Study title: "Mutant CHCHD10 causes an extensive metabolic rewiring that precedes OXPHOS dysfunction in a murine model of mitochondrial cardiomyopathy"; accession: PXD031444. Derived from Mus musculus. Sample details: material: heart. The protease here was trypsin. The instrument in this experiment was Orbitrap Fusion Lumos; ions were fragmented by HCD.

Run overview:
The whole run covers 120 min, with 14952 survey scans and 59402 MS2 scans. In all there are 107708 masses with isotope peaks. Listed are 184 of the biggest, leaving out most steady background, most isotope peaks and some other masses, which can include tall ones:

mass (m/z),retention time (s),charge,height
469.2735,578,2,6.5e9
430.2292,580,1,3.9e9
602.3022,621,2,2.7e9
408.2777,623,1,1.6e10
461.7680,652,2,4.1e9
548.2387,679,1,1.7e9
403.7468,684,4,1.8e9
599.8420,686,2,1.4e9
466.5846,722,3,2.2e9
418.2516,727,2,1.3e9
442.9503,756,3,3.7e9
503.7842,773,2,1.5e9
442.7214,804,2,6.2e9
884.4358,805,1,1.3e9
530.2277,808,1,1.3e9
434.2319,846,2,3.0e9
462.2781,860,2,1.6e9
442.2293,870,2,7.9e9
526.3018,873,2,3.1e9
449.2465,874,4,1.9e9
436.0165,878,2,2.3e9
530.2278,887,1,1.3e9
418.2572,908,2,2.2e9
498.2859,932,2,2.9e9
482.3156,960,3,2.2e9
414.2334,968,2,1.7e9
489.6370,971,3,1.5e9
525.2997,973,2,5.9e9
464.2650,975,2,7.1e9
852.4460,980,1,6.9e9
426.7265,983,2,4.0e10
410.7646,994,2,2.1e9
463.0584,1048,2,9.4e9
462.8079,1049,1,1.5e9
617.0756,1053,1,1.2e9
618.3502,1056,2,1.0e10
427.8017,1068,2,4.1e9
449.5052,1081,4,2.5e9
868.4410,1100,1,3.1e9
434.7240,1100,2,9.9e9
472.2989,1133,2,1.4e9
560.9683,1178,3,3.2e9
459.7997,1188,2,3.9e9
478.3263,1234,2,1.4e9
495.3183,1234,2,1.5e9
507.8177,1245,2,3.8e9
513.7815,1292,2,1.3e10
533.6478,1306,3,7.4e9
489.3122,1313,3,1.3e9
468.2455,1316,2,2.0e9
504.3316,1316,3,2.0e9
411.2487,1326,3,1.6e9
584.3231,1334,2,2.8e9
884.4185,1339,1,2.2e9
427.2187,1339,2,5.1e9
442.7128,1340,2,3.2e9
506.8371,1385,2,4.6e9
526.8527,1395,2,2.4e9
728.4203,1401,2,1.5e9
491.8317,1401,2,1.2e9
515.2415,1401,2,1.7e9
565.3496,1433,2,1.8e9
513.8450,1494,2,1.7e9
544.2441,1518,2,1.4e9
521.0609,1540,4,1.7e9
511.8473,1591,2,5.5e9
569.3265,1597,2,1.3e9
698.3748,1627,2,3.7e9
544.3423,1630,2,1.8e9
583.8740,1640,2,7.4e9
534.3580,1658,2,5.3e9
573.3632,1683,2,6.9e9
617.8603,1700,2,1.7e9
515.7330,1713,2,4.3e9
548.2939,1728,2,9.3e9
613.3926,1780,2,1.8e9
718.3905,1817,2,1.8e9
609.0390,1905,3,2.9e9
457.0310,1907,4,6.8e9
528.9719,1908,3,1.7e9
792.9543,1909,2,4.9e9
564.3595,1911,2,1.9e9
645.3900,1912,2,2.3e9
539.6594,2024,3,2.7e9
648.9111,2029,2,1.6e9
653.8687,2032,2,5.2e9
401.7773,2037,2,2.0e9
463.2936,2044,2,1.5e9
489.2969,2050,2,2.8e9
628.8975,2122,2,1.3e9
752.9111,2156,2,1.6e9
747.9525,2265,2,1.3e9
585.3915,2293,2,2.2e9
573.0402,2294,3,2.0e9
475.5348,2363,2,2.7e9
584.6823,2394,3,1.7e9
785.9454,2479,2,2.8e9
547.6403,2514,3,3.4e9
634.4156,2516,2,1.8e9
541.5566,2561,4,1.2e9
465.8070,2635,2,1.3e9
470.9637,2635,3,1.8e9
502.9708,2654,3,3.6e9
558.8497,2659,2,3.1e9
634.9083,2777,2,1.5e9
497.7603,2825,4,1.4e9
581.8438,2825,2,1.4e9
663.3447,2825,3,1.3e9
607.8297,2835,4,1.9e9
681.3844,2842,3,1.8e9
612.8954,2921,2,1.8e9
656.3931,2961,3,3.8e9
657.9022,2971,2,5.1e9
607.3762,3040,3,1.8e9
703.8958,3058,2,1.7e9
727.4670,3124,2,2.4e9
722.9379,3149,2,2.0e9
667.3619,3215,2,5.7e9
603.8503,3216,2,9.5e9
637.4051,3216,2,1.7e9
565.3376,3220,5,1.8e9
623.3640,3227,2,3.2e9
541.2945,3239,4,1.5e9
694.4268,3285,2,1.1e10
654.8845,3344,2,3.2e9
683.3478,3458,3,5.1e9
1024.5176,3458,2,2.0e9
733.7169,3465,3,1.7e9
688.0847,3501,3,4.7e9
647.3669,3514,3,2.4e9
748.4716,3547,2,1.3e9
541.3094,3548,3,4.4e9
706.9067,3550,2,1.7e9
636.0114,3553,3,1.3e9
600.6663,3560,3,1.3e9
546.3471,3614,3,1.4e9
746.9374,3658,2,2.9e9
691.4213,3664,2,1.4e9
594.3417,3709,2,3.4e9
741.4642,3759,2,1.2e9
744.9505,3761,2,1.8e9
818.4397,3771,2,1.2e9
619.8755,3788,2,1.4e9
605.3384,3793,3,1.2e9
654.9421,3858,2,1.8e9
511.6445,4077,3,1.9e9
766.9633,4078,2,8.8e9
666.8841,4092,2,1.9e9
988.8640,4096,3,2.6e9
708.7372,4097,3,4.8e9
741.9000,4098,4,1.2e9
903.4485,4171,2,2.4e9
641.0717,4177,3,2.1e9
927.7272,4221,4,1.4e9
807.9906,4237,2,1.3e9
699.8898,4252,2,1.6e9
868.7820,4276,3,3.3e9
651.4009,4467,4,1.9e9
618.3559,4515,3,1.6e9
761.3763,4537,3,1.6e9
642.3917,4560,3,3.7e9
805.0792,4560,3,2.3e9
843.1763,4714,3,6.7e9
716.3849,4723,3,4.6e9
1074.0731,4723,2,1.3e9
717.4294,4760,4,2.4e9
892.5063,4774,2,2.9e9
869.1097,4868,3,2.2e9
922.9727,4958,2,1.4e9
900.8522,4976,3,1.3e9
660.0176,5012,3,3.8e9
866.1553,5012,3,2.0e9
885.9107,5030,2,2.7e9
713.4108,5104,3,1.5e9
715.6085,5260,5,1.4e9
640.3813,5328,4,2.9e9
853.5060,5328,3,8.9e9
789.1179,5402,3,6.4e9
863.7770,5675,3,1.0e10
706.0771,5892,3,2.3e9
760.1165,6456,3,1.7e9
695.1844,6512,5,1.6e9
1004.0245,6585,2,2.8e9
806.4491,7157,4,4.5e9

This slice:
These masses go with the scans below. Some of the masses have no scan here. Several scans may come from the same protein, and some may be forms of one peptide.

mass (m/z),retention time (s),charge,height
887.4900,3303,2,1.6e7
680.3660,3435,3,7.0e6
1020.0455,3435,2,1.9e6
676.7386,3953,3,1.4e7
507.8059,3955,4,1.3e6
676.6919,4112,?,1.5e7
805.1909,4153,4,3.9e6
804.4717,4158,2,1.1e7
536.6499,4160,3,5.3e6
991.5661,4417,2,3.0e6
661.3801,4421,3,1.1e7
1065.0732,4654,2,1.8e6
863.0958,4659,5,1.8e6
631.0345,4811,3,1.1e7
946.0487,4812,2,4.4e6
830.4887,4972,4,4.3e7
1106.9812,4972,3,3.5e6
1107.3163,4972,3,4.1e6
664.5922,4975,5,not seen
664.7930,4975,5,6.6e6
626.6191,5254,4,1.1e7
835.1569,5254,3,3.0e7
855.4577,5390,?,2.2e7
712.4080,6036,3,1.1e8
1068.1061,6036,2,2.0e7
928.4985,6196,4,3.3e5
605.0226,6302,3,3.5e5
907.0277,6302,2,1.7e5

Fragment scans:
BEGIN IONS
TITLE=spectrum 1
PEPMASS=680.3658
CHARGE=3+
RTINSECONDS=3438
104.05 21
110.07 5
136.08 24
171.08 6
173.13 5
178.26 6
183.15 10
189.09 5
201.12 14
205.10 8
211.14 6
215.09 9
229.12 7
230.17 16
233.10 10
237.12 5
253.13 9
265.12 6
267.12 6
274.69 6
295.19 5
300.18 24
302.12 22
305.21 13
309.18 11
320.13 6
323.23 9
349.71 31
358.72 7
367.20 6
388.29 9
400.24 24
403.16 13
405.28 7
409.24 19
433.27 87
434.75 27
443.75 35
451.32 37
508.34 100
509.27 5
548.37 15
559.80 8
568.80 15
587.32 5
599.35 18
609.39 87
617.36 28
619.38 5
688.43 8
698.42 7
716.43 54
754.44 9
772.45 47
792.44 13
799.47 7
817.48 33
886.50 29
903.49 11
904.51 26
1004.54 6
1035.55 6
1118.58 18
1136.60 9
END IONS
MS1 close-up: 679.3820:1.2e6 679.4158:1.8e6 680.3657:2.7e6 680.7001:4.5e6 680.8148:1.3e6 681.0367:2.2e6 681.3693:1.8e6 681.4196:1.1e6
Peak labels: y1 +K(+304.21) at 451.32; y2 +G at 508.34; y3 +T at 609.39; y4 +Y at 772.45; y5 +M at 903.49; y6 +T at 1004.54; b1 +(+304.21)-Q at 433.27; b3 +PS at 617.36; b4 +V at 716.43; b5 +T at 817.48; b6 +S at 904.51; b7 +M at 1035.55; b8 +T at 1136.60; y4-H2O at 754.44; b3-H2O at 599.35; b4-H2O at 698.42; b5-H2O at 799.47; b6-H2O at 886.50; b8-H2O at 1118.58; a1 at 405.28; a4 at 688.43; internal TS-H2O at 171.08; internal VT-CO at 173.13; internal TS at 189.09; internal VT at 201.12; internal MT-CO at 205.10; internal MT-H2O at 215.09; internal MT at 233.10; internal YT-CO at 237.12; internal YT at 265.12; internal TSM-H2O at 302.12; internal TSM at 320.13; imm(M) at 104.05; imm(Y) at 136.08; intact tag at 305.21
Top candidate: (+304.21)-QPSVTSMTMYTGK(+304.21)
Confidence: almost certain

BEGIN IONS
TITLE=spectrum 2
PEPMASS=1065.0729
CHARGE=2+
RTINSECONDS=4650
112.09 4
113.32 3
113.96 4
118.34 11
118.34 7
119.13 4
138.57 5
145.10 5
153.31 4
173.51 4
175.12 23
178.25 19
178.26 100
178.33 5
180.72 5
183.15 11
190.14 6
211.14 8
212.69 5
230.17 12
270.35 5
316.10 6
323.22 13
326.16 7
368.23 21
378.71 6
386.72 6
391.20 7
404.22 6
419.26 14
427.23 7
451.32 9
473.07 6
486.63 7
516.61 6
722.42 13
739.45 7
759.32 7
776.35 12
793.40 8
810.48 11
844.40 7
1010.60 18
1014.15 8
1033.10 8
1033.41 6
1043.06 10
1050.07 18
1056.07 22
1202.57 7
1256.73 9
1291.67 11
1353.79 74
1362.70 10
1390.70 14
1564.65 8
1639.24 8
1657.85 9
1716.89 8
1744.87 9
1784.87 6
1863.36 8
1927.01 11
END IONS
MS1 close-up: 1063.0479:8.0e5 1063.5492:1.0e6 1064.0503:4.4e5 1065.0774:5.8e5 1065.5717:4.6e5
Peak labels: y1 +R at 175.12; y7 at 739.45; y8 +A at 810.48; y10 +TV at 1010.60; y12 +FV at 1256.73; y13 +P at 1353.79; b7 at 776.35; b13 at 1390.70; b16 +PLG at 1657.85; b17 +S at 1744.87; y3-NH3 at 368.23; y7-NH3 at 722.42; b7-NH3 at 759.32; b11-H2O at 1202.57; a13 at 1362.70; a17 at 1716.89; prec-H2O²⁺ at 1056.07; imm(R-NH3) at 112.09
Top candidate: MASGSWRPFVTVAPLGSPLR
Confidence: highly likely

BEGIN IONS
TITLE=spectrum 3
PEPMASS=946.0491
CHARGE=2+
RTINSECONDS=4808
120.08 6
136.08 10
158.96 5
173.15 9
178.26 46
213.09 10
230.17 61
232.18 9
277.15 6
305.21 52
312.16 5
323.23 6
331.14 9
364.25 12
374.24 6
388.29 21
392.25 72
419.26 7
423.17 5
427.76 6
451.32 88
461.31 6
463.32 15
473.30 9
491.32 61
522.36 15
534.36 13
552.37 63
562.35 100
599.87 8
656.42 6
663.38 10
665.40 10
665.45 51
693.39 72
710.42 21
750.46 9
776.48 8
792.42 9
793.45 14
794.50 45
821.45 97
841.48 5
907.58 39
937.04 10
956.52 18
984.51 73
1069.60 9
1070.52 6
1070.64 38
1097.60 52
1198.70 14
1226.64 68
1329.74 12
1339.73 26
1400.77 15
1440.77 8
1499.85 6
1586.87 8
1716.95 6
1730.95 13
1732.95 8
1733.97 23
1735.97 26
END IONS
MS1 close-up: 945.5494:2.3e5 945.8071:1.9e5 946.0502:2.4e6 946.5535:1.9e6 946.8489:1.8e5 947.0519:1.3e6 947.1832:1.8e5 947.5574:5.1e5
Peak labels: y1 +K(+304.21) at 451.32; y2 +T at 552.37; y3 +L at 665.45; y4 +E at 794.50; y5 +L at 907.58; y6 +Y at 1070.64; y7 +Q at 1198.70; y8 +M at 1329.74; y9 +A at 1400.77; y10 +V at 1499.85; b1 +(+304.21)-S at 392.25; b2 +V at 491.32; b3 +A at 562.35; b4 +M at 693.39; b5 +Q at 821.45; b6 +Y at 984.51; b7 +L at 1097.60; b8 +E at 1226.64; b9 +L at 1339.73; b10 +T at 1440.77; y4-H2O at 776.48; b2-H2O at 473.30; a1 at 364.25; a2 at 463.32; a3 at 534.36; a4 at 665.40; a5 at 793.45; a6 at 956.52; prec-H2O²⁺ at 937.04; internal YL at 277.15; internal AMQ at 331.14; internal MQY at 423.17; imm(Y) at 136.08; intact tag at 305.21
Top candidate: (+304.21)-SVAMQYLELTK(+304.21)
Confidence: almost certain

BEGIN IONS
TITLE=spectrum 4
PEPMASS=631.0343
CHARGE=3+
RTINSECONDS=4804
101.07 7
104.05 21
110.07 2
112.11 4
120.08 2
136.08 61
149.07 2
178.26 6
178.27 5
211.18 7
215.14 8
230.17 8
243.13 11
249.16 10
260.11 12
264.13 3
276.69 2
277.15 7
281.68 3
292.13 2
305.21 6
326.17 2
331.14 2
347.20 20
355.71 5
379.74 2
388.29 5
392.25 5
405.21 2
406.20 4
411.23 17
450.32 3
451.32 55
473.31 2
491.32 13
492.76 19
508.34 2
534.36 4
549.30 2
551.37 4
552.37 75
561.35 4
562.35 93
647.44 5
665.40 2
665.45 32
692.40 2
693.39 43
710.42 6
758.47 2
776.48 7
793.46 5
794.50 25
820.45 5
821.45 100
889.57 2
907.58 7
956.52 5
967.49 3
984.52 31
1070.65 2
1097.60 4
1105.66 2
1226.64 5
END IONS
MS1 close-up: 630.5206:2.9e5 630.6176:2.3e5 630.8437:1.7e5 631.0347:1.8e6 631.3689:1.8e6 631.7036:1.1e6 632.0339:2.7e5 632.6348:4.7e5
The same neutral mass as scan 3, in a different charge state and at about the same time. Recurring here: scan 3's b7, b8, y1, y2, y3, y4, y5 and y6.
Peak labels: y1 +K(+304.21) at 451.32; y2 +T at 552.37; y2²⁺ at 276.69; y3 +L at 665.45; y4 +E at 794.50; y5 +L at 907.58; y6 +Y at 1070.65; b1 +(+304.21)-S at 392.25; b2 +V at 491.32; b3 +A at 562.35; b4 +M at 693.39; b5 +Q at 821.45; b6 +Y at 984.52; b7 +L at 1097.60; b8 +E at 1226.64; y3-H2O at 647.44; y4-H2O at 776.48; y5-H2O at 889.57; b2-H2O at 473.31; b6-NH3 at 967.49; a3 at 534.36; a4 at 665.40; a5 at 793.46; a6 at 956.52; internal LT at 215.14; internal LE at 243.13; internal YL-CO at 249.16; internal MQ at 260.11; internal QY-CO at 264.13; internal YL at 277.15; internal QY at 292.13; internal AMQ at 331.14; internal QYL at 405.21; internal YLE at 406.20; imm(Q) at 101.07; imm(M) at 104.05; imm(Y) at 136.08; intact tag at 305.21
Top candidate: (+304.21)-SVAMQYLELTK(+304.21)
Confidence: almost certain

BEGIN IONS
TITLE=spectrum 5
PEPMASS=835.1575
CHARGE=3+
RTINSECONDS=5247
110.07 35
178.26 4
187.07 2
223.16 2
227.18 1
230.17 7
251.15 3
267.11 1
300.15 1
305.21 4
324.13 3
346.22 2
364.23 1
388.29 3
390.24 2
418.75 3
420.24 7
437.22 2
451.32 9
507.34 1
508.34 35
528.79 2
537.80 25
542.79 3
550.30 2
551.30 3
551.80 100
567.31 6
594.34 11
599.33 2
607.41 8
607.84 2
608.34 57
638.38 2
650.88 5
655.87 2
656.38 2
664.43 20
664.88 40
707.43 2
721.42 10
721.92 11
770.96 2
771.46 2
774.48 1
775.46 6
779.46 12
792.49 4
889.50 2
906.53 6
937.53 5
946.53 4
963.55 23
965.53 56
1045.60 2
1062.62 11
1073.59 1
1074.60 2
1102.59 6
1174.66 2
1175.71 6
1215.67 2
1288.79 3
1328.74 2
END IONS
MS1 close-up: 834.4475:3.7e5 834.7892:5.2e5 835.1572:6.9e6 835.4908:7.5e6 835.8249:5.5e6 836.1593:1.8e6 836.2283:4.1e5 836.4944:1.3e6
Peak labels: y1 +K(+304.21) at 451.32; y2 +G at 508.34; y3 +V at 607.41; y4 +G at 664.43; y5 +Q at 792.49; y6 +N at 906.53; y7 +G at 963.55; y8 +V at 1062.62; y9 +L at 1175.71; y10 +L at 1288.79; b1 +(+304.21)-D at 420.24; b2 +F at 567.31; b4 +VL at 779.46; b6 +GE at 965.53; b7 +H at 1102.59; b7²⁺ at 551.80; b8 +L at 1215.67; b8²⁺ at 608.34; b9 +L at 1328.74; b9²⁺ at 664.88; b10²⁺ +L at 721.42; b11²⁺ +V at 770.96; y5-NH3 at 775.46; y6-NH3 at 889.50; y7-NH3 at 946.53; y8-NH3 at 1045.60; b7-H2O²⁺ at 542.79; b8-H2O²⁺ at 599.33; b9-H2O²⁺ at 655.87; a3 at 638.38; a6 at 937.53; a7 at 1074.60; internal GE at 187.07; internal HL-CO at 223.16; internal LL at 227.18; internal HL at 251.15; internal EH at 267.11; internal LGE at 300.15; internal GEH at 324.13; internal HLL at 364.23; internal LGEH at 437.22; imm(H) at 110.07; intact tag at 305.21; b9-H2O²⁺ M+1 at 656.38; b10²⁺ M+1 at 721.92; b11²⁺ M+1 at 771.46
Top candidate: (+304.21)-DFVLGEHLLLVGNQGVGK(+304.21)
Confidence: almost certain

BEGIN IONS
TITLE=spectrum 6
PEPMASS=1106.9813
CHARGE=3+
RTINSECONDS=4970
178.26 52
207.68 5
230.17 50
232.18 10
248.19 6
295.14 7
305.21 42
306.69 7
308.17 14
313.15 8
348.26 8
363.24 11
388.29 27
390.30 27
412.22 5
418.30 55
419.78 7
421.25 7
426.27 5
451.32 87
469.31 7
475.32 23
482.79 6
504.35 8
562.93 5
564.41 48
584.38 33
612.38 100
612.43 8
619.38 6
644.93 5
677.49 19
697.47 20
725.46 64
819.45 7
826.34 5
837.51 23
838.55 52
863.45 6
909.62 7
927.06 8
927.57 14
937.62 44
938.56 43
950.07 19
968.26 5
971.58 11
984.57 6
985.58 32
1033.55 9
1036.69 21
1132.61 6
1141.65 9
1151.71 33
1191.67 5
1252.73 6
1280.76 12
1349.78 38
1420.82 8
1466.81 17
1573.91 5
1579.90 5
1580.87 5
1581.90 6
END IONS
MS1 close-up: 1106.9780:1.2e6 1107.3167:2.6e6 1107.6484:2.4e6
Peak labels: y1 +K(+304.21) at 451.32; y2 +L at 564.41; y3 +I at 677.49; y4 +C(+57.02) at 837.51; y5 +T at 938.56; y8 +TNV at 1252.73; y9 +P at 1349.78; y10 +A at 1420.82; y11²⁺ +K(+304.21) at 927.06; y12²⁺ +D at 984.57; y16²⁺ at 1191.67; b1 +(+304.21)-L at 418.30; b2 +G at 475.32; b3 +H at 612.38; b3²⁺ at 306.69; b4 +I at 725.46; b4²⁺ at 363.24; b5 +L at 838.55; b5²⁺ at 419.78; b6 +V at 937.62; b6²⁺ at 469.31; b7 +V at 1036.69; b8 +D at 1151.71; b9 +E at 1280.76; b11 +AD at 1466.81; b12²⁺ +K(+304.21) at 950.07; b13²⁺ +A at 985.58; b16²⁺ +PTN at 1141.65; a1 at 390.30; a3 at 584.38; a4 at 697.47; a6 at 909.62; internal PTN-H2O at 295.14; internal GHI at 308.17; internal PTN at 313.15; internal PTNV at 412.22; internal GHIL at 421.25; internal K(+304.21)A at 504.35; internal ADK(+304.21) at 619.38; intact tag at 305.21; y11²⁺ M+1 at 927.57
Top candidate: (+304.21)-LGHILVVDEADK(+304.21)APTNVTC(+57.02)ILK(+304.21)
Confidence: almost certain

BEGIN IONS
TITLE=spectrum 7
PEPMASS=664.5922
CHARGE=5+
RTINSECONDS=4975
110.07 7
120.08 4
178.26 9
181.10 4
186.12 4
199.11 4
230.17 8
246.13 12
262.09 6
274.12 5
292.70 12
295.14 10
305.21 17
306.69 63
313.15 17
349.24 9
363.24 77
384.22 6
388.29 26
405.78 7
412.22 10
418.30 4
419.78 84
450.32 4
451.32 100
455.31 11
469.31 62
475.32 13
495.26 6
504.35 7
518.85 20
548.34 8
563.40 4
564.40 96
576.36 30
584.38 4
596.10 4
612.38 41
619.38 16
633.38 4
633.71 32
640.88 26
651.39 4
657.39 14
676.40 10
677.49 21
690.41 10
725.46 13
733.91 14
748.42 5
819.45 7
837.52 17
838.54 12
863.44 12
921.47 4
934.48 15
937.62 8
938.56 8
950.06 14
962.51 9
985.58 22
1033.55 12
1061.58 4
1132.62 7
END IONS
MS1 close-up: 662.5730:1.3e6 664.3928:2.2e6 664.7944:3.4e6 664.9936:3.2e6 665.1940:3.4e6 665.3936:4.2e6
The same neutral mass as scan 6, at another charge and at about the same time. The peaks in common include scan 6's b6, b6²⁺, b12²⁺, b13²⁺, y1, y2, y3 and y4.
Peak labels: y1 +K(+304.21) at 451.32; y2 +L at 564.40; y3 +I at 677.49; y4 +C(+57.02) at 837.52; b1 +(+304.21)-L at 418.30; b2 +G at 475.32; b3 +H at 612.38; b3²⁺ at 306.69; b4 +I at 725.46; b4²⁺ at 363.24; b5 +L at 838.54; b5²⁺ at 419.78; b6 +V at 937.62; b6²⁺ at 469.31; b7²⁺ +V at 518.85; b8²⁺ +D at 576.36; b9²⁺ +E at 640.88; b10²⁺ +A at 676.40; b11²⁺ +D at 733.91; b12²⁺ +K(+304.21) at 950.06; b12³⁺ at 633.71; b13²⁺ +A at 985.58; b13³⁺ at 657.39; a3 at 584.38; internal PT-H2O at 181.10; internal PT at 199.11; internal C(+57.02)I-CO at 246.13; internal TC(+57.02) at 262.09; internal C(+57.02)I at 274.12; internal PTN-H2O at 295.14; internal PTN at 313.15; internal PTNV at 412.22; internal K(+304.21)A at 504.35; internal DK(+304.21) at 548.34; internal ADK(+304.21) at 619.38; internal ADK(+304.21)A at 690.41; internal EADK(+304.21) at 748.42; imm(H) at 110.07; intact tag at 305.21
Top candidate: (+304.21)-LGHILVVDEADK(+304.21)APTNVTC(+57.02)ILK(+304.21)
Confidence: almost certain

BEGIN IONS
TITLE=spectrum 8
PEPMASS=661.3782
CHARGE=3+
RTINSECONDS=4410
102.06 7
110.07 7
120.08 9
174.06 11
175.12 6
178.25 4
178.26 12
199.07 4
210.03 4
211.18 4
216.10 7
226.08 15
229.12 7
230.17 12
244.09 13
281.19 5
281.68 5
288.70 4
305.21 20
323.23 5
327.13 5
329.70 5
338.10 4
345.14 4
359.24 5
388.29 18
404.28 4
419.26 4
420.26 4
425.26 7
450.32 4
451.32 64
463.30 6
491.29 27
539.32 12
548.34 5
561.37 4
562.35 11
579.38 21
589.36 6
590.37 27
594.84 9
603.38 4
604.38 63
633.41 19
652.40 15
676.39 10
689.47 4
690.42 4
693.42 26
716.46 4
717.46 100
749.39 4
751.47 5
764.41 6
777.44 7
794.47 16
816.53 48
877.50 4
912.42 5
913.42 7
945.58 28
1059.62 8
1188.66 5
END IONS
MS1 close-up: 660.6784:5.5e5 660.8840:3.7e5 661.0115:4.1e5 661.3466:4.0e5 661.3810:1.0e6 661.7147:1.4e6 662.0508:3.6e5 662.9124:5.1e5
Peak labels: y1 +K(+304.21) at 451.32; y2 +Q at 579.38; y3 +N at 693.42; y4 +T at 794.47; b1 +(+304.21)-W at 491.29; b2 +L at 604.38; b3 +L at 717.46; b4 +V at 816.53; b5 +E at 945.58; b6 +N at 1059.62; b7 +E at 1188.66; y2-H2O at 561.37; y2-NH3 at 562.35; y2-NH3²⁺ at 281.68; y3-NH3 at 676.39; y4-NH3 at 777.44; a1 at 463.30; a3 at 689.47; internal TN at 216.10; internal EN-H2O at 226.08; internal VE at 229.12; internal EN at 244.09; internal NET-H2O at 327.13; internal NET at 345.14; imm(E) at 102.06; intact tag at 305.21
Top candidate: (+304.21)-WLLVENETNQK(+304.21)
Confidence: almost certain

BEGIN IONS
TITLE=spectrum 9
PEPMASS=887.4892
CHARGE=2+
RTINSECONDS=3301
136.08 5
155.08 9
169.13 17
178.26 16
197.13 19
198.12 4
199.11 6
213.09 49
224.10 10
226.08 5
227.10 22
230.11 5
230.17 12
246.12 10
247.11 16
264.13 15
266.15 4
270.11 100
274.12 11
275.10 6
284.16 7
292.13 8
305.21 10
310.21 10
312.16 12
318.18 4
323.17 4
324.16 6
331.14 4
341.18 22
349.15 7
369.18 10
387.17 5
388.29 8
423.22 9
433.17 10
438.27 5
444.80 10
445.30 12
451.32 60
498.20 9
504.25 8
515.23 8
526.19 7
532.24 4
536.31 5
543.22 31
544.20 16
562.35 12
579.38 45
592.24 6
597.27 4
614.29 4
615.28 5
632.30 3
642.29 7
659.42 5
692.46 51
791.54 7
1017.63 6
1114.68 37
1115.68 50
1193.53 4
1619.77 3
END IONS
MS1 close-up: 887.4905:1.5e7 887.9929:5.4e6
Peak labels: y1 +K(+304.21) at 451.32; y2 +Q at 579.38; y3 +L at 692.46; y4 +V at 791.54; y6 +EP at 1017.63; y7 +P at 1114.68; b2 +QY at 292.13; b3 +G at 349.15; y2-NH3 at 562.35; b2-H2O at 274.12; b2-NH3 at 275.10; b3-H2O at 331.14; b5-H2O at 543.22; b5-NH3 at 544.20; b6-H2O at 642.29; a2 at 264.13; internal GPD at 270.11; internal PVL at 310.21; internal PDV at 312.16; internal PEP at 324.16; internal GPDV at 369.18; internal VPEP at 423.22; internal YGPD at 433.17; internal PVLQ at 438.27; internal PEPVL at 536.31; imm(Y) at 136.08; intact tag at 305.21; y7 M+1 at 1115.68
Top candidate: QYGPDVPEPVLQK(+304.21)
Confidence: almost certain

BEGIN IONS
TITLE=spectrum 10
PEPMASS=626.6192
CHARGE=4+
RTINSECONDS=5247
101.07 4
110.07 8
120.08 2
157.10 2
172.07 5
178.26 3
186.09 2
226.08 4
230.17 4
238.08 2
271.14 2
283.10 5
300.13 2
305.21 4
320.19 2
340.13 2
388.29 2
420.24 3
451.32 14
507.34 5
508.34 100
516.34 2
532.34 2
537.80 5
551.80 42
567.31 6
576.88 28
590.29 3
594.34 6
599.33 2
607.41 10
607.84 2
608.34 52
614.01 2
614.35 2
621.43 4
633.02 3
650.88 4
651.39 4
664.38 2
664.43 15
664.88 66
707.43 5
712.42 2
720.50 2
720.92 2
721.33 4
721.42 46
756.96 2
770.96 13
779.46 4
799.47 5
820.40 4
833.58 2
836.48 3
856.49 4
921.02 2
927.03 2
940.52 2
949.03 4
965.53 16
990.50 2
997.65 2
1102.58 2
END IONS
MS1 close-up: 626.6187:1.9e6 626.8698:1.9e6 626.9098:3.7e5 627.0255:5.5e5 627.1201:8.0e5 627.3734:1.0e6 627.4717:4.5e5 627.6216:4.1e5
The same neutral mass as scan 5, at another charge and at about the same time. Recurring here: scan 5's b8²⁺, b9²⁺, b10²⁺, b11²⁺, y1, y2, y3 and y4.
Peak labels: y1 +K(+304.21) at 451.32; y2 +G at 508.34; y3 +V at 607.41; y4 +G at 664.43; b1 +(+304.21)-D at 420.24; b2 +F at 567.31; b4 +VL at 779.46; b5 +G at 836.48; b6 +E at 965.53; b7 +H at 1102.58; b7²⁺ at 551.80; b8²⁺ +L at 608.34; b9²⁺ +L at 664.88; b10²⁺ +L at 721.42; b11²⁺ +V at 770.96; b12²⁺ +G at 799.47; b13²⁺ +N at 856.49; b15²⁺ +QG at 949.03; b8-H2O²⁺ at 599.33; b10-H2O²⁺ at 712.42; b15-NH3²⁺ at 940.52; internal VG at 157.10; internal GN at 172.07; internal QG at 186.09; internal VGN at 271.14; internal GNQ at 300.13; imm(Q) at 101.07; imm(H) at 110.07; imm(F) at 120.08; intact tag at 305.21
Top candidate: (+304.21)-DFVLGEHLLLVGNQGVGK(+304.21)
Confidence: almost certain

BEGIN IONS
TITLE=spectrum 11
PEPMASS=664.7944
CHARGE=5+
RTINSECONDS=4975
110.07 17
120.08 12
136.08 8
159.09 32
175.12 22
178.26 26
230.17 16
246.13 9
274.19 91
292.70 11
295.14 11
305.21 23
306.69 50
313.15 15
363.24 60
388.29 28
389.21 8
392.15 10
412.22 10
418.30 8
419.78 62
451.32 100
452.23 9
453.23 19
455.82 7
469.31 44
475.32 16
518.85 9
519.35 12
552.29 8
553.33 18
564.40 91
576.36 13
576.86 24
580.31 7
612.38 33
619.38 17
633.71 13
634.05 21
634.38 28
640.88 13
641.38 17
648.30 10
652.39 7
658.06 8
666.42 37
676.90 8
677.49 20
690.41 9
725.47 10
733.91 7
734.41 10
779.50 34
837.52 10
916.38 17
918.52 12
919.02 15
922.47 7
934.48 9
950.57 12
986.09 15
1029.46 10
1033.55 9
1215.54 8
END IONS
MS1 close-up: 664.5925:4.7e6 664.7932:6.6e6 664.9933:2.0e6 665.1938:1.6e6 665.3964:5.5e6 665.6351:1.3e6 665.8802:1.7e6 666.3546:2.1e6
Peak labels: y1 +K(+304.21) at 451.32; y2 +L at 564.40; y3 +I at 677.49; y4 +C(+57.02) at 837.52; b1 +(+304.21)-L at 418.30; b2 +G at 475.32; b3 +H at 612.38; b3²⁺ at 306.69; b4 +I at 725.47; b4²⁺ at 363.24; b5²⁺ +L at 419.78; b6²⁺ +V at 469.31; b7²⁺ +V at 518.85; b8²⁺ +D at 576.36; b9²⁺ +E at 640.88; b11²⁺ +AD at 733.91; b12³⁺ +K(+304.21) at 633.71; internal PTN-H2O at 295.14; internal PTN at 313.15; internal PTNV at 412.22; internal ADK(+304.21) at 619.38; internal ADK(+304.21)A at 690.41; imm(H) at 110.07; intact tag at 305.21; b7²⁺ M+1 at 519.35; b8²⁺ M+1 at 576.86; b12³⁺ M+1 at 634.05; b12³⁺ M+2 at 634.38; b9²⁺ M+1 at 641.38; b11²⁺ M+1 at 734.41
Top candidate: (+304.21)-LGHILVVDEADK(+304.21)APTNVTC(+57.02)ILK(+304.21) at M+1
Confidence: almost certain

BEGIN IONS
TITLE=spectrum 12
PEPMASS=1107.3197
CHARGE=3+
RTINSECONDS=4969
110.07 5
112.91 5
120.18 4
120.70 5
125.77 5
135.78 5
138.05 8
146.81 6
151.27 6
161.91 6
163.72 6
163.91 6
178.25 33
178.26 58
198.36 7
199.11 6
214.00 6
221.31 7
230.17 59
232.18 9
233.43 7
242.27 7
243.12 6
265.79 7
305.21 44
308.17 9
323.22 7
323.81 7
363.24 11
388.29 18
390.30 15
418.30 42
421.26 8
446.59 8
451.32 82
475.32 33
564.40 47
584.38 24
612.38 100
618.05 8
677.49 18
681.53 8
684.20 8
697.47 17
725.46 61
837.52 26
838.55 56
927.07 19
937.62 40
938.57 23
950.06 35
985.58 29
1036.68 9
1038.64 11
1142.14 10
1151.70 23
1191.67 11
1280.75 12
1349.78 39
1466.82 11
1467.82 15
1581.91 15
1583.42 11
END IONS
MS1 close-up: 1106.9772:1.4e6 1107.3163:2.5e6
Peak labels: y1 +K(+304.21) at 451.32; y2 +L at 564.40; y3 +I at 677.49; y4 +C(+57.02) at 837.52; y5 +T at 938.57; y9 at 1349.78; y11²⁺ +K(+304.21)A at 927.07; y15²⁺ at 1142.14; y16²⁺ +V at 1191.67; b1 +(+304.21)-L at 418.30; b2 +G at 475.32; b3 +H at 612.38; b4 +I at 725.46; b4²⁺ at 363.24; b5 +L at 838.55; b6 +V at 937.62; b7 +V at 1036.68; b8 +D at 1151.70; b9 +E at 1280.75; b11 +AD at 1466.82; b12²⁺ +K(+304.21) at 950.06; b13²⁺ +A at 985.58; a1 at 390.30; a3 at 584.38; a4 at 697.47; internal PT at 199.11; internal GHI at 308.17; internal GHIL at 421.26; imm(H) at 110.07; intact tag at 305.21; b11 M+1 at 1467.82
Top candidate: (+304.21)-LGHILVVDEADK(+304.21)APTNVTC(+57.02)ILK(+304.21) at M+1
Confidence: almost certain

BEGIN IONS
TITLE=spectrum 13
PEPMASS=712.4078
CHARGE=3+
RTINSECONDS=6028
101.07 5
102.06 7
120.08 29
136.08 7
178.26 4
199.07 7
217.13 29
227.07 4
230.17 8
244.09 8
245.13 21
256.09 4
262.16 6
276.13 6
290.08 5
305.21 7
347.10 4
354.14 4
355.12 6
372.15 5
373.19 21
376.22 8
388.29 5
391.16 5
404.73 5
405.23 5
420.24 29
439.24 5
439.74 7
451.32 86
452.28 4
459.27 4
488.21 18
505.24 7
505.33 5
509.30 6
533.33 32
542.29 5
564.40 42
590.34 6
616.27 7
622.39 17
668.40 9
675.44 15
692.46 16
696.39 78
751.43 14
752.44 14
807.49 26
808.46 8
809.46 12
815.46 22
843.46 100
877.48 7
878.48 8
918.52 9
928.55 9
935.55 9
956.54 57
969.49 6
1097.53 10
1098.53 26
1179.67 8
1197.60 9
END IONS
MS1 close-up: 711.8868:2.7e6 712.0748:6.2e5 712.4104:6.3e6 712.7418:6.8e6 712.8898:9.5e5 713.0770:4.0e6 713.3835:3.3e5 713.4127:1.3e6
Peak labels: y1 +K(+304.21) at 451.32; y2 +L at 564.40; y3 +Q at 692.46; y4 +D at 807.49; y5 +Q at 935.55; y7 +PF at 1179.67; y7²⁺ at 590.34; b1 +(+304.21)-D at 420.24; b2 +I at 533.33; b3 +Y at 696.39; b4 +F at 843.46; b5 +L at 956.54; y3-NH3 at 675.44; y5-NH3 at 918.52; y5-H2O²⁺ at 459.27; a2 at 505.33; a3 at 668.40; a4 at 815.46; a5 at 928.55; internal PF-CO at 217.13; internal QD at 244.09; internal PF at 245.13; internal FQ at 276.13; internal QDQ at 372.15; internal PFQ at 373.19; internal FQD at 391.16; internal PFQD at 488.21; internal PFQDQ at 616.27; imm(Q) at 101.07; imm(F) at 120.08; imm(Y) at 136.08; intact tag at 305.21
Top candidate: (+304.21)-DIYFLPFQDQLK(+304.21)
Confidence: almost certain

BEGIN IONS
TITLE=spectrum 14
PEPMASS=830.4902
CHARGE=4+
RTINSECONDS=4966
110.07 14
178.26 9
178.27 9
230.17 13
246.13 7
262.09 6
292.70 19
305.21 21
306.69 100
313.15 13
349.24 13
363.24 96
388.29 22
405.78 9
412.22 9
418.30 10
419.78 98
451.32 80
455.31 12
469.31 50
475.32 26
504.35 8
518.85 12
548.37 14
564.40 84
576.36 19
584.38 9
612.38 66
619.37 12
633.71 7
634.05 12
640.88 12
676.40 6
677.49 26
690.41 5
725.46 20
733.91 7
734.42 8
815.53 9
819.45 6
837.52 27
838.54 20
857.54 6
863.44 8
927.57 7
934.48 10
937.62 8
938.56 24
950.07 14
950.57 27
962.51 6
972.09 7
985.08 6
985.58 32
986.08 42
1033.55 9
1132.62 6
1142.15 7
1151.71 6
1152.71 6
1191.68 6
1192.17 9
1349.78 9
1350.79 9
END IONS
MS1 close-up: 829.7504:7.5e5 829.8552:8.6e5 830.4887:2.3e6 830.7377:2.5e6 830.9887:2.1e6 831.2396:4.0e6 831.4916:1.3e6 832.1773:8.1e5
The same neutral mass as scan 7, at another charge and at about the same time. Shared peaks include that scan's b11²⁺, b12²⁺, b12³⁺, b13²⁺, y1, y2, y3 and y4.
Peak labels: y1 +K(+304.21) at 451.32; y2 +L at 564.40; y3 +I at 677.49; y4 +C(+57.02) at 837.52; y5 +T at 938.56; y9 at 1349.78; b1 +(+304.21)-L at 418.30; b2 +G at 475.32; b3 +H at 612.38; b3²⁺ at 306.69; b4 +I at 725.46; b4²⁺ at 363.24; b5²⁺ +L at 419.78; b6 +V at 937.62; b6²⁺ at 469.31; b7²⁺ +V at 518.85; b8 +D at 1151.71; b8²⁺ at 576.36; b9²⁺ +E at 640.88; b10²⁺ +A at 676.40; b11²⁺ +D at 733.91; b12²⁺ +K(+304.21) at 950.07; b12³⁺ at 633.71; b13²⁺ +A at 985.58; a3 at 584.38; internal TC(+57.02) at 262.09; internal PTN at 313.15; internal PTNV at 412.22; internal K(+304.21)A at 504.35; internal ADK(+304.21) at 619.37; internal ADK(+304.21)A at 690.41; imm(H) at 110.07; intact tag at 305.21; b12³⁺ M+1 at 634.05; b11²⁺ M+1 at 734.42; b12²⁺ M+1 at 950.57; b13²⁺ M+1 at 986.08; b8 M+1 at 1152.71; y9 M+1 at 1350.79
Top candidate: (+304.21)-LGHILVVDEADK(+304.21)APTNVTC(+57.02)ILK(+304.21)
Confidence: almost certain

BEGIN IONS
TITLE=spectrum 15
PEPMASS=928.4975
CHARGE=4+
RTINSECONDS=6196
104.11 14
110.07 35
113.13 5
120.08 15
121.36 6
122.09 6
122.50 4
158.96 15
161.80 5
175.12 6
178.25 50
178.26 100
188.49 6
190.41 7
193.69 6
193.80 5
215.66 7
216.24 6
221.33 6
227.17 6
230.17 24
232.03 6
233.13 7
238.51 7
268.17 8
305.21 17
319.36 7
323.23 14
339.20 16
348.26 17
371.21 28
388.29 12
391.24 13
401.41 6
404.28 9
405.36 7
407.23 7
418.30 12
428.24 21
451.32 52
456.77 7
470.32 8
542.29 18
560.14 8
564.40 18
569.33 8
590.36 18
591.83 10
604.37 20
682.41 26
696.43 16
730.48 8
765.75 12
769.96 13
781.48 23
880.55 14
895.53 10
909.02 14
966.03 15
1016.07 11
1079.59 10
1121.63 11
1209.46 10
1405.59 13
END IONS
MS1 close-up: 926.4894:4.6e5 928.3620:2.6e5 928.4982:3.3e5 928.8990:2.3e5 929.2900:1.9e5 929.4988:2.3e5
Peak labels: y1 +K(+304.21) at 451.32; y2 +L at 564.40; b5²⁺ at 590.36; b7²⁺ +VL at 696.43; b8²⁺ +F at 769.96; b10²⁺ +YD at 909.02; b11²⁺ +N at 966.03; b13²⁺ +VQ at 1079.59; b14³⁺ +H at 765.75; imm(H) at 110.07; imm(F) at 120.08; intact tag at 305.21
Top candidate: (+304.21)-MK(+304.21)VPDVLFYDNVQHMVVM(+15.99)EDMLK(+304.21) at M+1
Confidence: about even
Alternative assignments: (+304.21)-MK(+304.21)VPDVLFYDNVQHM(+15.99)VVMEDMLK(+304.21) at M+1 - less likely; (+304.21)-MK(+304.21)VPDVLFYDNVQHMVVMEDM(+15.99)LK(+304.21) at M+1 - less likely

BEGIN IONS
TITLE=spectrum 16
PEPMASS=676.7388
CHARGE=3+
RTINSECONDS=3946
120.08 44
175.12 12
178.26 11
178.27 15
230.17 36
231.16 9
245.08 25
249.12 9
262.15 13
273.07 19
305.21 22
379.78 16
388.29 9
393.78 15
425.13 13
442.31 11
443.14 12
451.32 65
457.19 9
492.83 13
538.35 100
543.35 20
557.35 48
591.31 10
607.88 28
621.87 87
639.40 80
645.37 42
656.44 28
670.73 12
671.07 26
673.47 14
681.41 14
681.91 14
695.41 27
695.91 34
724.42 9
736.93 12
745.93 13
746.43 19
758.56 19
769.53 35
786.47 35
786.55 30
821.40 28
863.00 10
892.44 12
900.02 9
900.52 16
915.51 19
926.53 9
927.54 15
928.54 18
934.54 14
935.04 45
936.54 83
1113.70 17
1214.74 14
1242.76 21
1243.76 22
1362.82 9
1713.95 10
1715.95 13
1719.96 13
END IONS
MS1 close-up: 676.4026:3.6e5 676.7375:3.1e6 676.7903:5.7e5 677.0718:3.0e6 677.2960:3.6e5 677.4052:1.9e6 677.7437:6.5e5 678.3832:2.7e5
Peak labels: y1 +K(+304.21) at 451.32; y2 +S at 538.35; y3 +T at 639.40; y4 +F at 786.47; y5 +E at 915.51; b1²⁺ +(+304.21)-R at 231.16; b3 +LV at 673.47; b4 +L at 786.55; b4²⁺ at 393.78; b5²⁺ +P at 442.31; b6²⁺ +T at 492.83; b7 +E at 1113.70; b7²⁺ at 557.35; b8²⁺ +E at 621.87; b9²⁺ +F at 695.41; b10²⁺ +T at 745.93; b3-NH3 at 656.44; b4-NH3 at 769.53; b10-H2O²⁺ at 736.93; a4 at 758.56; prec-H2O³⁺ at 670.73; prec-NH3³⁺ at 671.07; internal FT at 249.12; internal PTEE at 457.19; imm(F) at 120.08; intact tag at 305.21; b9²⁺ M+1 at 695.91; b10²⁺ M+1 at 746.43
Top candidate: (+304.21)-RLVLPTEEFTSK(+304.21)
Confidence: almost certain

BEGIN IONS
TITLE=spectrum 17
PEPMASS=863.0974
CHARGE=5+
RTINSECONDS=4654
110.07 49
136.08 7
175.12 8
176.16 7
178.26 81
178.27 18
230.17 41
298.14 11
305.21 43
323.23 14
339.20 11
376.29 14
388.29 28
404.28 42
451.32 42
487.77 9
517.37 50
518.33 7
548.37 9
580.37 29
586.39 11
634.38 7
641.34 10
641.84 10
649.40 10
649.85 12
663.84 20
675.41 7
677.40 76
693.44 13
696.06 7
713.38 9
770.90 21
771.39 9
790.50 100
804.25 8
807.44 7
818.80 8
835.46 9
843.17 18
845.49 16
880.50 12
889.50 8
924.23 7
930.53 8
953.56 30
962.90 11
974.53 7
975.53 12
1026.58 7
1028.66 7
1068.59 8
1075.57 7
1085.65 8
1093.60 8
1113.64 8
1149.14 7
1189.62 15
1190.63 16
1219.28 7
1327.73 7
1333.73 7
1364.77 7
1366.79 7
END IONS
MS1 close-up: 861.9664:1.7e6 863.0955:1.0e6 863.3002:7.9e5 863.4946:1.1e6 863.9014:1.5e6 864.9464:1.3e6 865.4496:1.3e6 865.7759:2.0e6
Peak labels: y1 +K(+304.21) at 451.32; y2 +E at 580.37; y3 +I at 693.44; y4 +P at 790.50; y5 +Y at 953.56; y9²⁺ at 880.50; y16³⁺ at 924.23; b1 +(+304.21)-V at 404.28; b2 +L at 517.37; b3 +C(+57.02) at 677.40; b5 +PA at 845.49; b6 +E at 974.53; b7 +T at 1075.57; b8 +N at 1189.62; b9²⁺ +H at 663.84; b10²⁺ +V at 713.38; b11²⁺ +D at 770.90; b13³⁺ +IK(+304.21) at 696.06; a1 at 376.29; a3 at 649.40; internal PAE at 298.14; internal NMEK(+304.21) at 807.44; imm(H) at 110.07; imm(Y) at 136.08; intact tag at 305.21; b6 M+1 at 975.53; b8 M+1 at 1190.63
Top candidate: (+304.21)-VLC(+57.02)PAETNHVDIK(+304.21)GPVLVNMEK(+304.21)YPIEK(+304.21) at M+1
Confidence: highly likely
Alternative assignments: (+304.21)-VLC(+57.02)PAETNHVDIK(+304.21)GPVLVN(+0.98)MEK(+304.21)YPIEK(+304.21) - less likely

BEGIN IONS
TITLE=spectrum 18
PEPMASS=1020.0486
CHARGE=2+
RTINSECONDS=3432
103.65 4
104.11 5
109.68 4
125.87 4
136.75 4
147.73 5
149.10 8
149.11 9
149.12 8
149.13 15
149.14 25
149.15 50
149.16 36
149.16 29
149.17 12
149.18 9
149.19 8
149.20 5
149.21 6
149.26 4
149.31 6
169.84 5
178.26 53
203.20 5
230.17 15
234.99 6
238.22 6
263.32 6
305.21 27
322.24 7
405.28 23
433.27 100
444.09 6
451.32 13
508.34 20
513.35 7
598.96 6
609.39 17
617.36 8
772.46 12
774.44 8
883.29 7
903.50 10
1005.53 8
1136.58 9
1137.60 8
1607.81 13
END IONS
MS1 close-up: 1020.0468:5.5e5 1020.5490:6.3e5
Same neutral mass as scan 1, in a different charge state and at about the same time. Shared peaks include that scan's b1, b3, b8, y1, y2, y3, y4 and y5.
Peak labels: y1 +K(+304.21) at 451.32; y2 +G at 508.34; y3 +T at 609.39; y4 +Y at 772.46; y5 +M at 903.50; b1 +(+304.21)-Q at 433.27; b3 +PS at 617.36; b8 at 1136.58; a1 at 405.28; intact tag at 305.21
Top candidate: (+304.21)-QPSVTSMTMYTGK(+304.21)
Confidence: almost certain

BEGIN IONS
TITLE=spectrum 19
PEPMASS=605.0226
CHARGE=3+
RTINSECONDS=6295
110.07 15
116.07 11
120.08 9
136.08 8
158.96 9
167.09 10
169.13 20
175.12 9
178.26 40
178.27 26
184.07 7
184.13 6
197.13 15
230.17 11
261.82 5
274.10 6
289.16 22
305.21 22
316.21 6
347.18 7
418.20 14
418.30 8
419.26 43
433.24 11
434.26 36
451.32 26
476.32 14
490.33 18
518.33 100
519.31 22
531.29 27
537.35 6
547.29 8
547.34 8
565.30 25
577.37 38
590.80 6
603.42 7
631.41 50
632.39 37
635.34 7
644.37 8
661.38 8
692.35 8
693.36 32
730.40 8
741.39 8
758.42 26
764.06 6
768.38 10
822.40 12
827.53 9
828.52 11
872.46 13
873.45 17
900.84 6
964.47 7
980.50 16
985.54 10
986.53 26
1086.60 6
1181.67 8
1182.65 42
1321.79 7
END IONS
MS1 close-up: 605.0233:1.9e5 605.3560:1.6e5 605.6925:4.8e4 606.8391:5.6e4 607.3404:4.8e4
Peak labels: y1 +R at 175.12; y2 +N at 289.16; y3 +E at 418.20; y4 +L at 531.29; y5 +L at 644.37; y6 +N at 758.42; y7 +N(+0.98) at 873.45; y8 +L at 986.53; y10 +PV at 1182.65; b1 +(+304.21)-N at 419.26; b2 +V at 518.33; b3 +L at 631.41; b5 +PV at 827.53; y6-NH3 at 741.39; a2 at 490.33; a3 at 603.42; intact tag at 305.21
Top candidate: (+304.21)-NVLPVLN(+0.98)NLLENR
Confidence: almost certain

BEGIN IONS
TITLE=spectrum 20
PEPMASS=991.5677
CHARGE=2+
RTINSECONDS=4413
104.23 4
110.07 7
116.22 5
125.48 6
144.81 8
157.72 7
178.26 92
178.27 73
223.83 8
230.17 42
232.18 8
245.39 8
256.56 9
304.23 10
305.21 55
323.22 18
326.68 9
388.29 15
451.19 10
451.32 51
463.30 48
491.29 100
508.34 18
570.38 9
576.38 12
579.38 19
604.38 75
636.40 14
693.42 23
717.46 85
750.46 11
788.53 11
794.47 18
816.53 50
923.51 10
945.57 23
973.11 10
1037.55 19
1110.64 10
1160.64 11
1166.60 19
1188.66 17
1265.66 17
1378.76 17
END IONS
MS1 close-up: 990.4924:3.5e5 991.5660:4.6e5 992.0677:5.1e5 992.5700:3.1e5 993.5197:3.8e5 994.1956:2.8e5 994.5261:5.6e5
The same neutral mass as scan 8, in a different charge state and at about the same time. Recurring here: that scan's b3, b4, b5, b7, y1, y2, y3 and y4.
Peak labels: y1 +K(+304.21) at 451.32; y2 +Q at 579.38; y3 +N at 693.42; y4 +T at 794.47; y5 +E at 923.51; y6 +N at 1037.55; y7 +E at 1166.60; y8 +V at 1265.66; y9 +L at 1378.76; b1 +(+304.21)-W at 491.29; b2 +L at 604.38; b3 +L at 717.46; b4 +V at 816.53; b5 +E at 945.57; b7 +NE at 1188.66; a1 at 463.30; a2 at 576.38; a4 at 788.53; intact tag at 305.21
Top candidate: (+304.21)-WLLVENETNQK(+304.21)
Confidence: almost certain

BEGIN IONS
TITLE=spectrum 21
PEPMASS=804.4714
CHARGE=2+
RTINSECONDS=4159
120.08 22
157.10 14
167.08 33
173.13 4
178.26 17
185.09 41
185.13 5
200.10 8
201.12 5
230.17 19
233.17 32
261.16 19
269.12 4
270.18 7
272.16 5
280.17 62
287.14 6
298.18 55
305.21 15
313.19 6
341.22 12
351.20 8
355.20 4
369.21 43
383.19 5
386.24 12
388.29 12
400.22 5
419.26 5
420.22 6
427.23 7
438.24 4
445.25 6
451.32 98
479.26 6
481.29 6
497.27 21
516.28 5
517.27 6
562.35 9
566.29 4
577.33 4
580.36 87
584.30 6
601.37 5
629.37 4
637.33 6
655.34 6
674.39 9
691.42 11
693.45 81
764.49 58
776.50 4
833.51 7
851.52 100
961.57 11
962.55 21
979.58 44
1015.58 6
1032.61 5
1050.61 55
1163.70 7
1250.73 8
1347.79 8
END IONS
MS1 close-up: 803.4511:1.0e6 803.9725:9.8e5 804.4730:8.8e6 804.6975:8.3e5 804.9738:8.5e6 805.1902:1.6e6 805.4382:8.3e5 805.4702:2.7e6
Peak labels: y1 +K(+304.21) at 451.32; y2 +E at 580.36; y3 +L at 693.45; y4 +A at 764.49; y5 +S at 851.52; y6 +Q at 979.58; y7 +A at 1050.61; y8 +L at 1163.70; y9 +S at 1250.73; y10 +P at 1347.79; y10²⁺ at 674.39; b2 +FL at 261.16; b4 +PS at 445.25; b6 +LA at 629.37; y2-H2O at 562.35; y5-H2O at 833.51; y6-H2O at 961.57; y6-NH3 at 962.55; y6-H2O²⁺ at 481.29; y7-H2O at 1032.61; b4-H2O at 427.23; a2 at 233.17; a6 at 601.37; internal PS-CO at 157.10; internal PS-H2O at 167.08; internal SL-CO at 173.13; internal PS at 185.09; internal LA at 185.13; internal AQ at 200.10; internal SL at 201.12; internal AQS-H2O at 269.12; internal SLA at 272.16; internal LPS-H2O at 280.17; internal AQS at 287.14; internal LPS at 298.18; internal LAQ at 313.19; internal PSLA at 369.21; internal SLAQ at 400.22; internal PSLAQ at 497.27; internal PSLAQS at 584.30; imm(F) at 120.08; intact tag at 305.21
Top candidate: FLPSLAQSALEK(+304.21)
Confidence: almost certain

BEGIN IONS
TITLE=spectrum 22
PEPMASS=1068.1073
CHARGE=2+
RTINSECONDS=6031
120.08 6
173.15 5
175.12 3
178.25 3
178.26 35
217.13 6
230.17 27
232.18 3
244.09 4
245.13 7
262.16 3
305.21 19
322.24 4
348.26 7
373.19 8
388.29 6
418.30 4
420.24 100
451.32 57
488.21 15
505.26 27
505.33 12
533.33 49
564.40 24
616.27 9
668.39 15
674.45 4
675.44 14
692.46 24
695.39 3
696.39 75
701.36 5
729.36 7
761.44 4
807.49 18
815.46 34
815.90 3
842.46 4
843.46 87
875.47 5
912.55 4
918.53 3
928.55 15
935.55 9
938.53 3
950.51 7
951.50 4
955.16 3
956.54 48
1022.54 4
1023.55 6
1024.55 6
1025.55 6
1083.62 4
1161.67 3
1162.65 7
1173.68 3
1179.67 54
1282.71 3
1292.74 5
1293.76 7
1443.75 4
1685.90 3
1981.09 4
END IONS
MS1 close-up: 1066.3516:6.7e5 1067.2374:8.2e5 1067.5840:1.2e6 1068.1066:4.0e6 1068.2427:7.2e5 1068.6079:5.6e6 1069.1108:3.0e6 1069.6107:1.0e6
The same neutral mass as scan 13, at another charge and at about the same time. Recurring here: that scan's b4, b5, y1, y2, y3, y4, y5 and y7.
Peak labels: y1 +K(+304.21) at 451.32; y2 +L at 564.40; y3 +Q at 692.46; y4 +D at 807.49; y5 +Q at 935.55; y7 +PF at 1179.67; b1 +(+304.21)-D at 420.24; b2 +I at 533.33; b3 +Y at 696.39; b4 +F at 843.46; b5 +L at 956.54; b9 at 1443.75; y3-H2O at 674.45; y3-NH3 at 675.44; y5-NH3 at 918.53; y7-NH3 at 1162.65; b5-H2O at 938.53; a2 at 505.33; a3 at 668.39; a4 at 815.46; a5 at 928.55; internal PF-CO at 217.13; internal QD at 244.09; internal PF at 245.13; internal PFQ at 373.19; internal PFQD at 488.21; internal PFQDQ at 616.27; internal PFQDQL at 729.36; imm(F) at 120.08; intact tag at 305.21
Top candidate: (+304.21)-DIYFLPFQDQLK(+304.21)
Confidence: almost certain

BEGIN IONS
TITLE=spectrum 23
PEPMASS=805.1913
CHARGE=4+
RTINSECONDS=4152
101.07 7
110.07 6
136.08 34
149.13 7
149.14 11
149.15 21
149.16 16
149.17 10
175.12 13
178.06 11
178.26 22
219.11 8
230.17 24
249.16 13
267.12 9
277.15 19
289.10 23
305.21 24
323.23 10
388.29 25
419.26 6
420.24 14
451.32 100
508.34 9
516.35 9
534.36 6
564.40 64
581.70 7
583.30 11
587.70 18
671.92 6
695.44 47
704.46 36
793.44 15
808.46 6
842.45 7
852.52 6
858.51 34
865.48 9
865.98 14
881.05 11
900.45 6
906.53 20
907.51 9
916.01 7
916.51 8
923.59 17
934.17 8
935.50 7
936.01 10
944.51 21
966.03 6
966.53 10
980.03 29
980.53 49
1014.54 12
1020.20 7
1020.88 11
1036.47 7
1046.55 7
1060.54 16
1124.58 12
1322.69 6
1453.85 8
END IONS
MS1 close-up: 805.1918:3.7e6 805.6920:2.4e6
Peak labels: y1 +K(+304.21) at 451.32; y2 +L at 564.40; y3 +M at 695.44; y4 +Y at 858.51; b2 +YL at 277.15; b5 +LTK(+304.21) at 923.59; b13²⁺ at 865.48; b14²⁺ +T at 916.01; b15²⁺ +G at 944.51; b16²⁺ +A at 980.03; b15-H2O²⁺ at 935.50; b15-NH3²⁺ at 936.01; a2 at 249.16; internal C(+57.02)Q at 289.10; internal TK(+304.21)-H2O at 516.35; internal TK(+304.21) at 534.36; imm(Q) at 101.07; imm(H) at 110.07; imm(Y) at 136.08; intact tag at 305.21; b13²⁺ M+1 at 865.98; b14²⁺ M+1 at 916.51; b16²⁺ M+1 at 980.53
Top candidate: YLLTK(+304.21)PAHIGSEDTGAC(+57.02)QLYMLK(+304.21)
Confidence: highly likely

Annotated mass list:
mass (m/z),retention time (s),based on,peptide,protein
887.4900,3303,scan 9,QYGPDVPEPVLQK(+304.21),Vwa8
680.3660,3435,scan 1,(+304.21)-QPSVTSMTMYTGK(+304.21),Vwa8
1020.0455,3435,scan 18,(+304.21)-QPSVTSMTMYTGK(+304.21),Vwa8
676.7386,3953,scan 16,(+304.21)-RLVLPTEEFTSK(+304.21),Vwa8
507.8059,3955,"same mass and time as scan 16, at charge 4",(+304.21)-RLVLPTEEFTSK(+304.21),Vwa8
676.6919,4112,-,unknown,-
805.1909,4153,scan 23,YLLTK(+304.21)PAHIGSEDTGAC(+57.02)QLYMLK(+304.21),Vwa8
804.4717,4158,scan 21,FLPSLAQSALEK(+304.21),Vwa8
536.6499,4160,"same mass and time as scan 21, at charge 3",FLPSLAQSALEK(+304.21),Vwa8
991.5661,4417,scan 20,(+304.21)-WLLVENETNQK(+304.21),Vwa8
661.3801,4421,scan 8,(+304.21)-WLLVENETNQK(+304.21),Vwa8
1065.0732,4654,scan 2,MASGSWRPFVTVAPLGSPLR,Vwa8
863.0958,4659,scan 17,(+304.21)-VLC(+57.02)PAETNHVDIK(+304.21)GPVLVNMEK(+304.21)YPIEK(+304.21) at M+1,Vwa8
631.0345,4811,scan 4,(+304.21)-SVAMQYLELTK(+304.21),Vwa8
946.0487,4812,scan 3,(+304.21)-SVAMQYLELTK(+304.21),Vwa8
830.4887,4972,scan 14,(+304.21)-LGHILVVDEADK(+304.21)APTNVTC(+57.02)ILK(+304.21),Vwa8
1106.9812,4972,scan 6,(+304.21)-LGHILVVDEADK(+304.21)APTNVTC(+57.02)ILK(+304.21),Vwa8
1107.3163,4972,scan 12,(+304.21)-LGHILVVDEADK(+304.21)APTNVTC(+57.02)ILK(+304.21) at M+1,Vwa8
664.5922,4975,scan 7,(+304.21)-LGHILVVDEADK(+304.21)APTNVTC(+57.02)ILK(+304.21),Vwa8
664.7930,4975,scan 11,(+304.21)-LGHILVVDEADK(+304.21)APTNVTC(+57.02)ILK(+304.21) at M+1,Vwa8
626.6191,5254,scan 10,(+304.21)-DFVLGEHLLLVGNQGVGK(+304.21),Vwa8
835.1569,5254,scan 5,(+304.21)-DFVLGEHLLLVGNQGVGK(+304.21),Vwa8
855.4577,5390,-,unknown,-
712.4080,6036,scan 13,(+304.21)-DIYFLPFQDQLK(+304.21),Vwa8
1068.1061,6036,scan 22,(+304.21)-DIYFLPFQDQLK(+304.21),Vwa8
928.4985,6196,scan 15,(+304.21)-MK(+304.21)VPDVLFYDNVQHMVVM(+15.99)EDMLK(+304.21) at M+1 (site uncertain),Vwa8
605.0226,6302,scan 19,(+304.21)-NVLPVLN(+0.98)NLLENR,Vwa8
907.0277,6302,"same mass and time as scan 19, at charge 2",(+304.21)-NVLPVLN(+0.98)NLLENR,Vwa8

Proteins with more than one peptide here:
- Scans 1, 2, 3, 4, 5, 6, 7, 8, 9, 10, 11, 12, 13, 14, 15, 16, 17, 18, 19, 20, 21, 22 and 23: 14 peptides of von Willebrand factor A domain-containing protein 8 (Vwa8, Q8CC88). These scans cover residues 117-127, 183-195, 264-275, 688-699, 746-786, 839-860, 941-953, 1062-1088, 1159-1178, 1203-1214, 1279-1312 and 1392-1404 of its 1905 residues.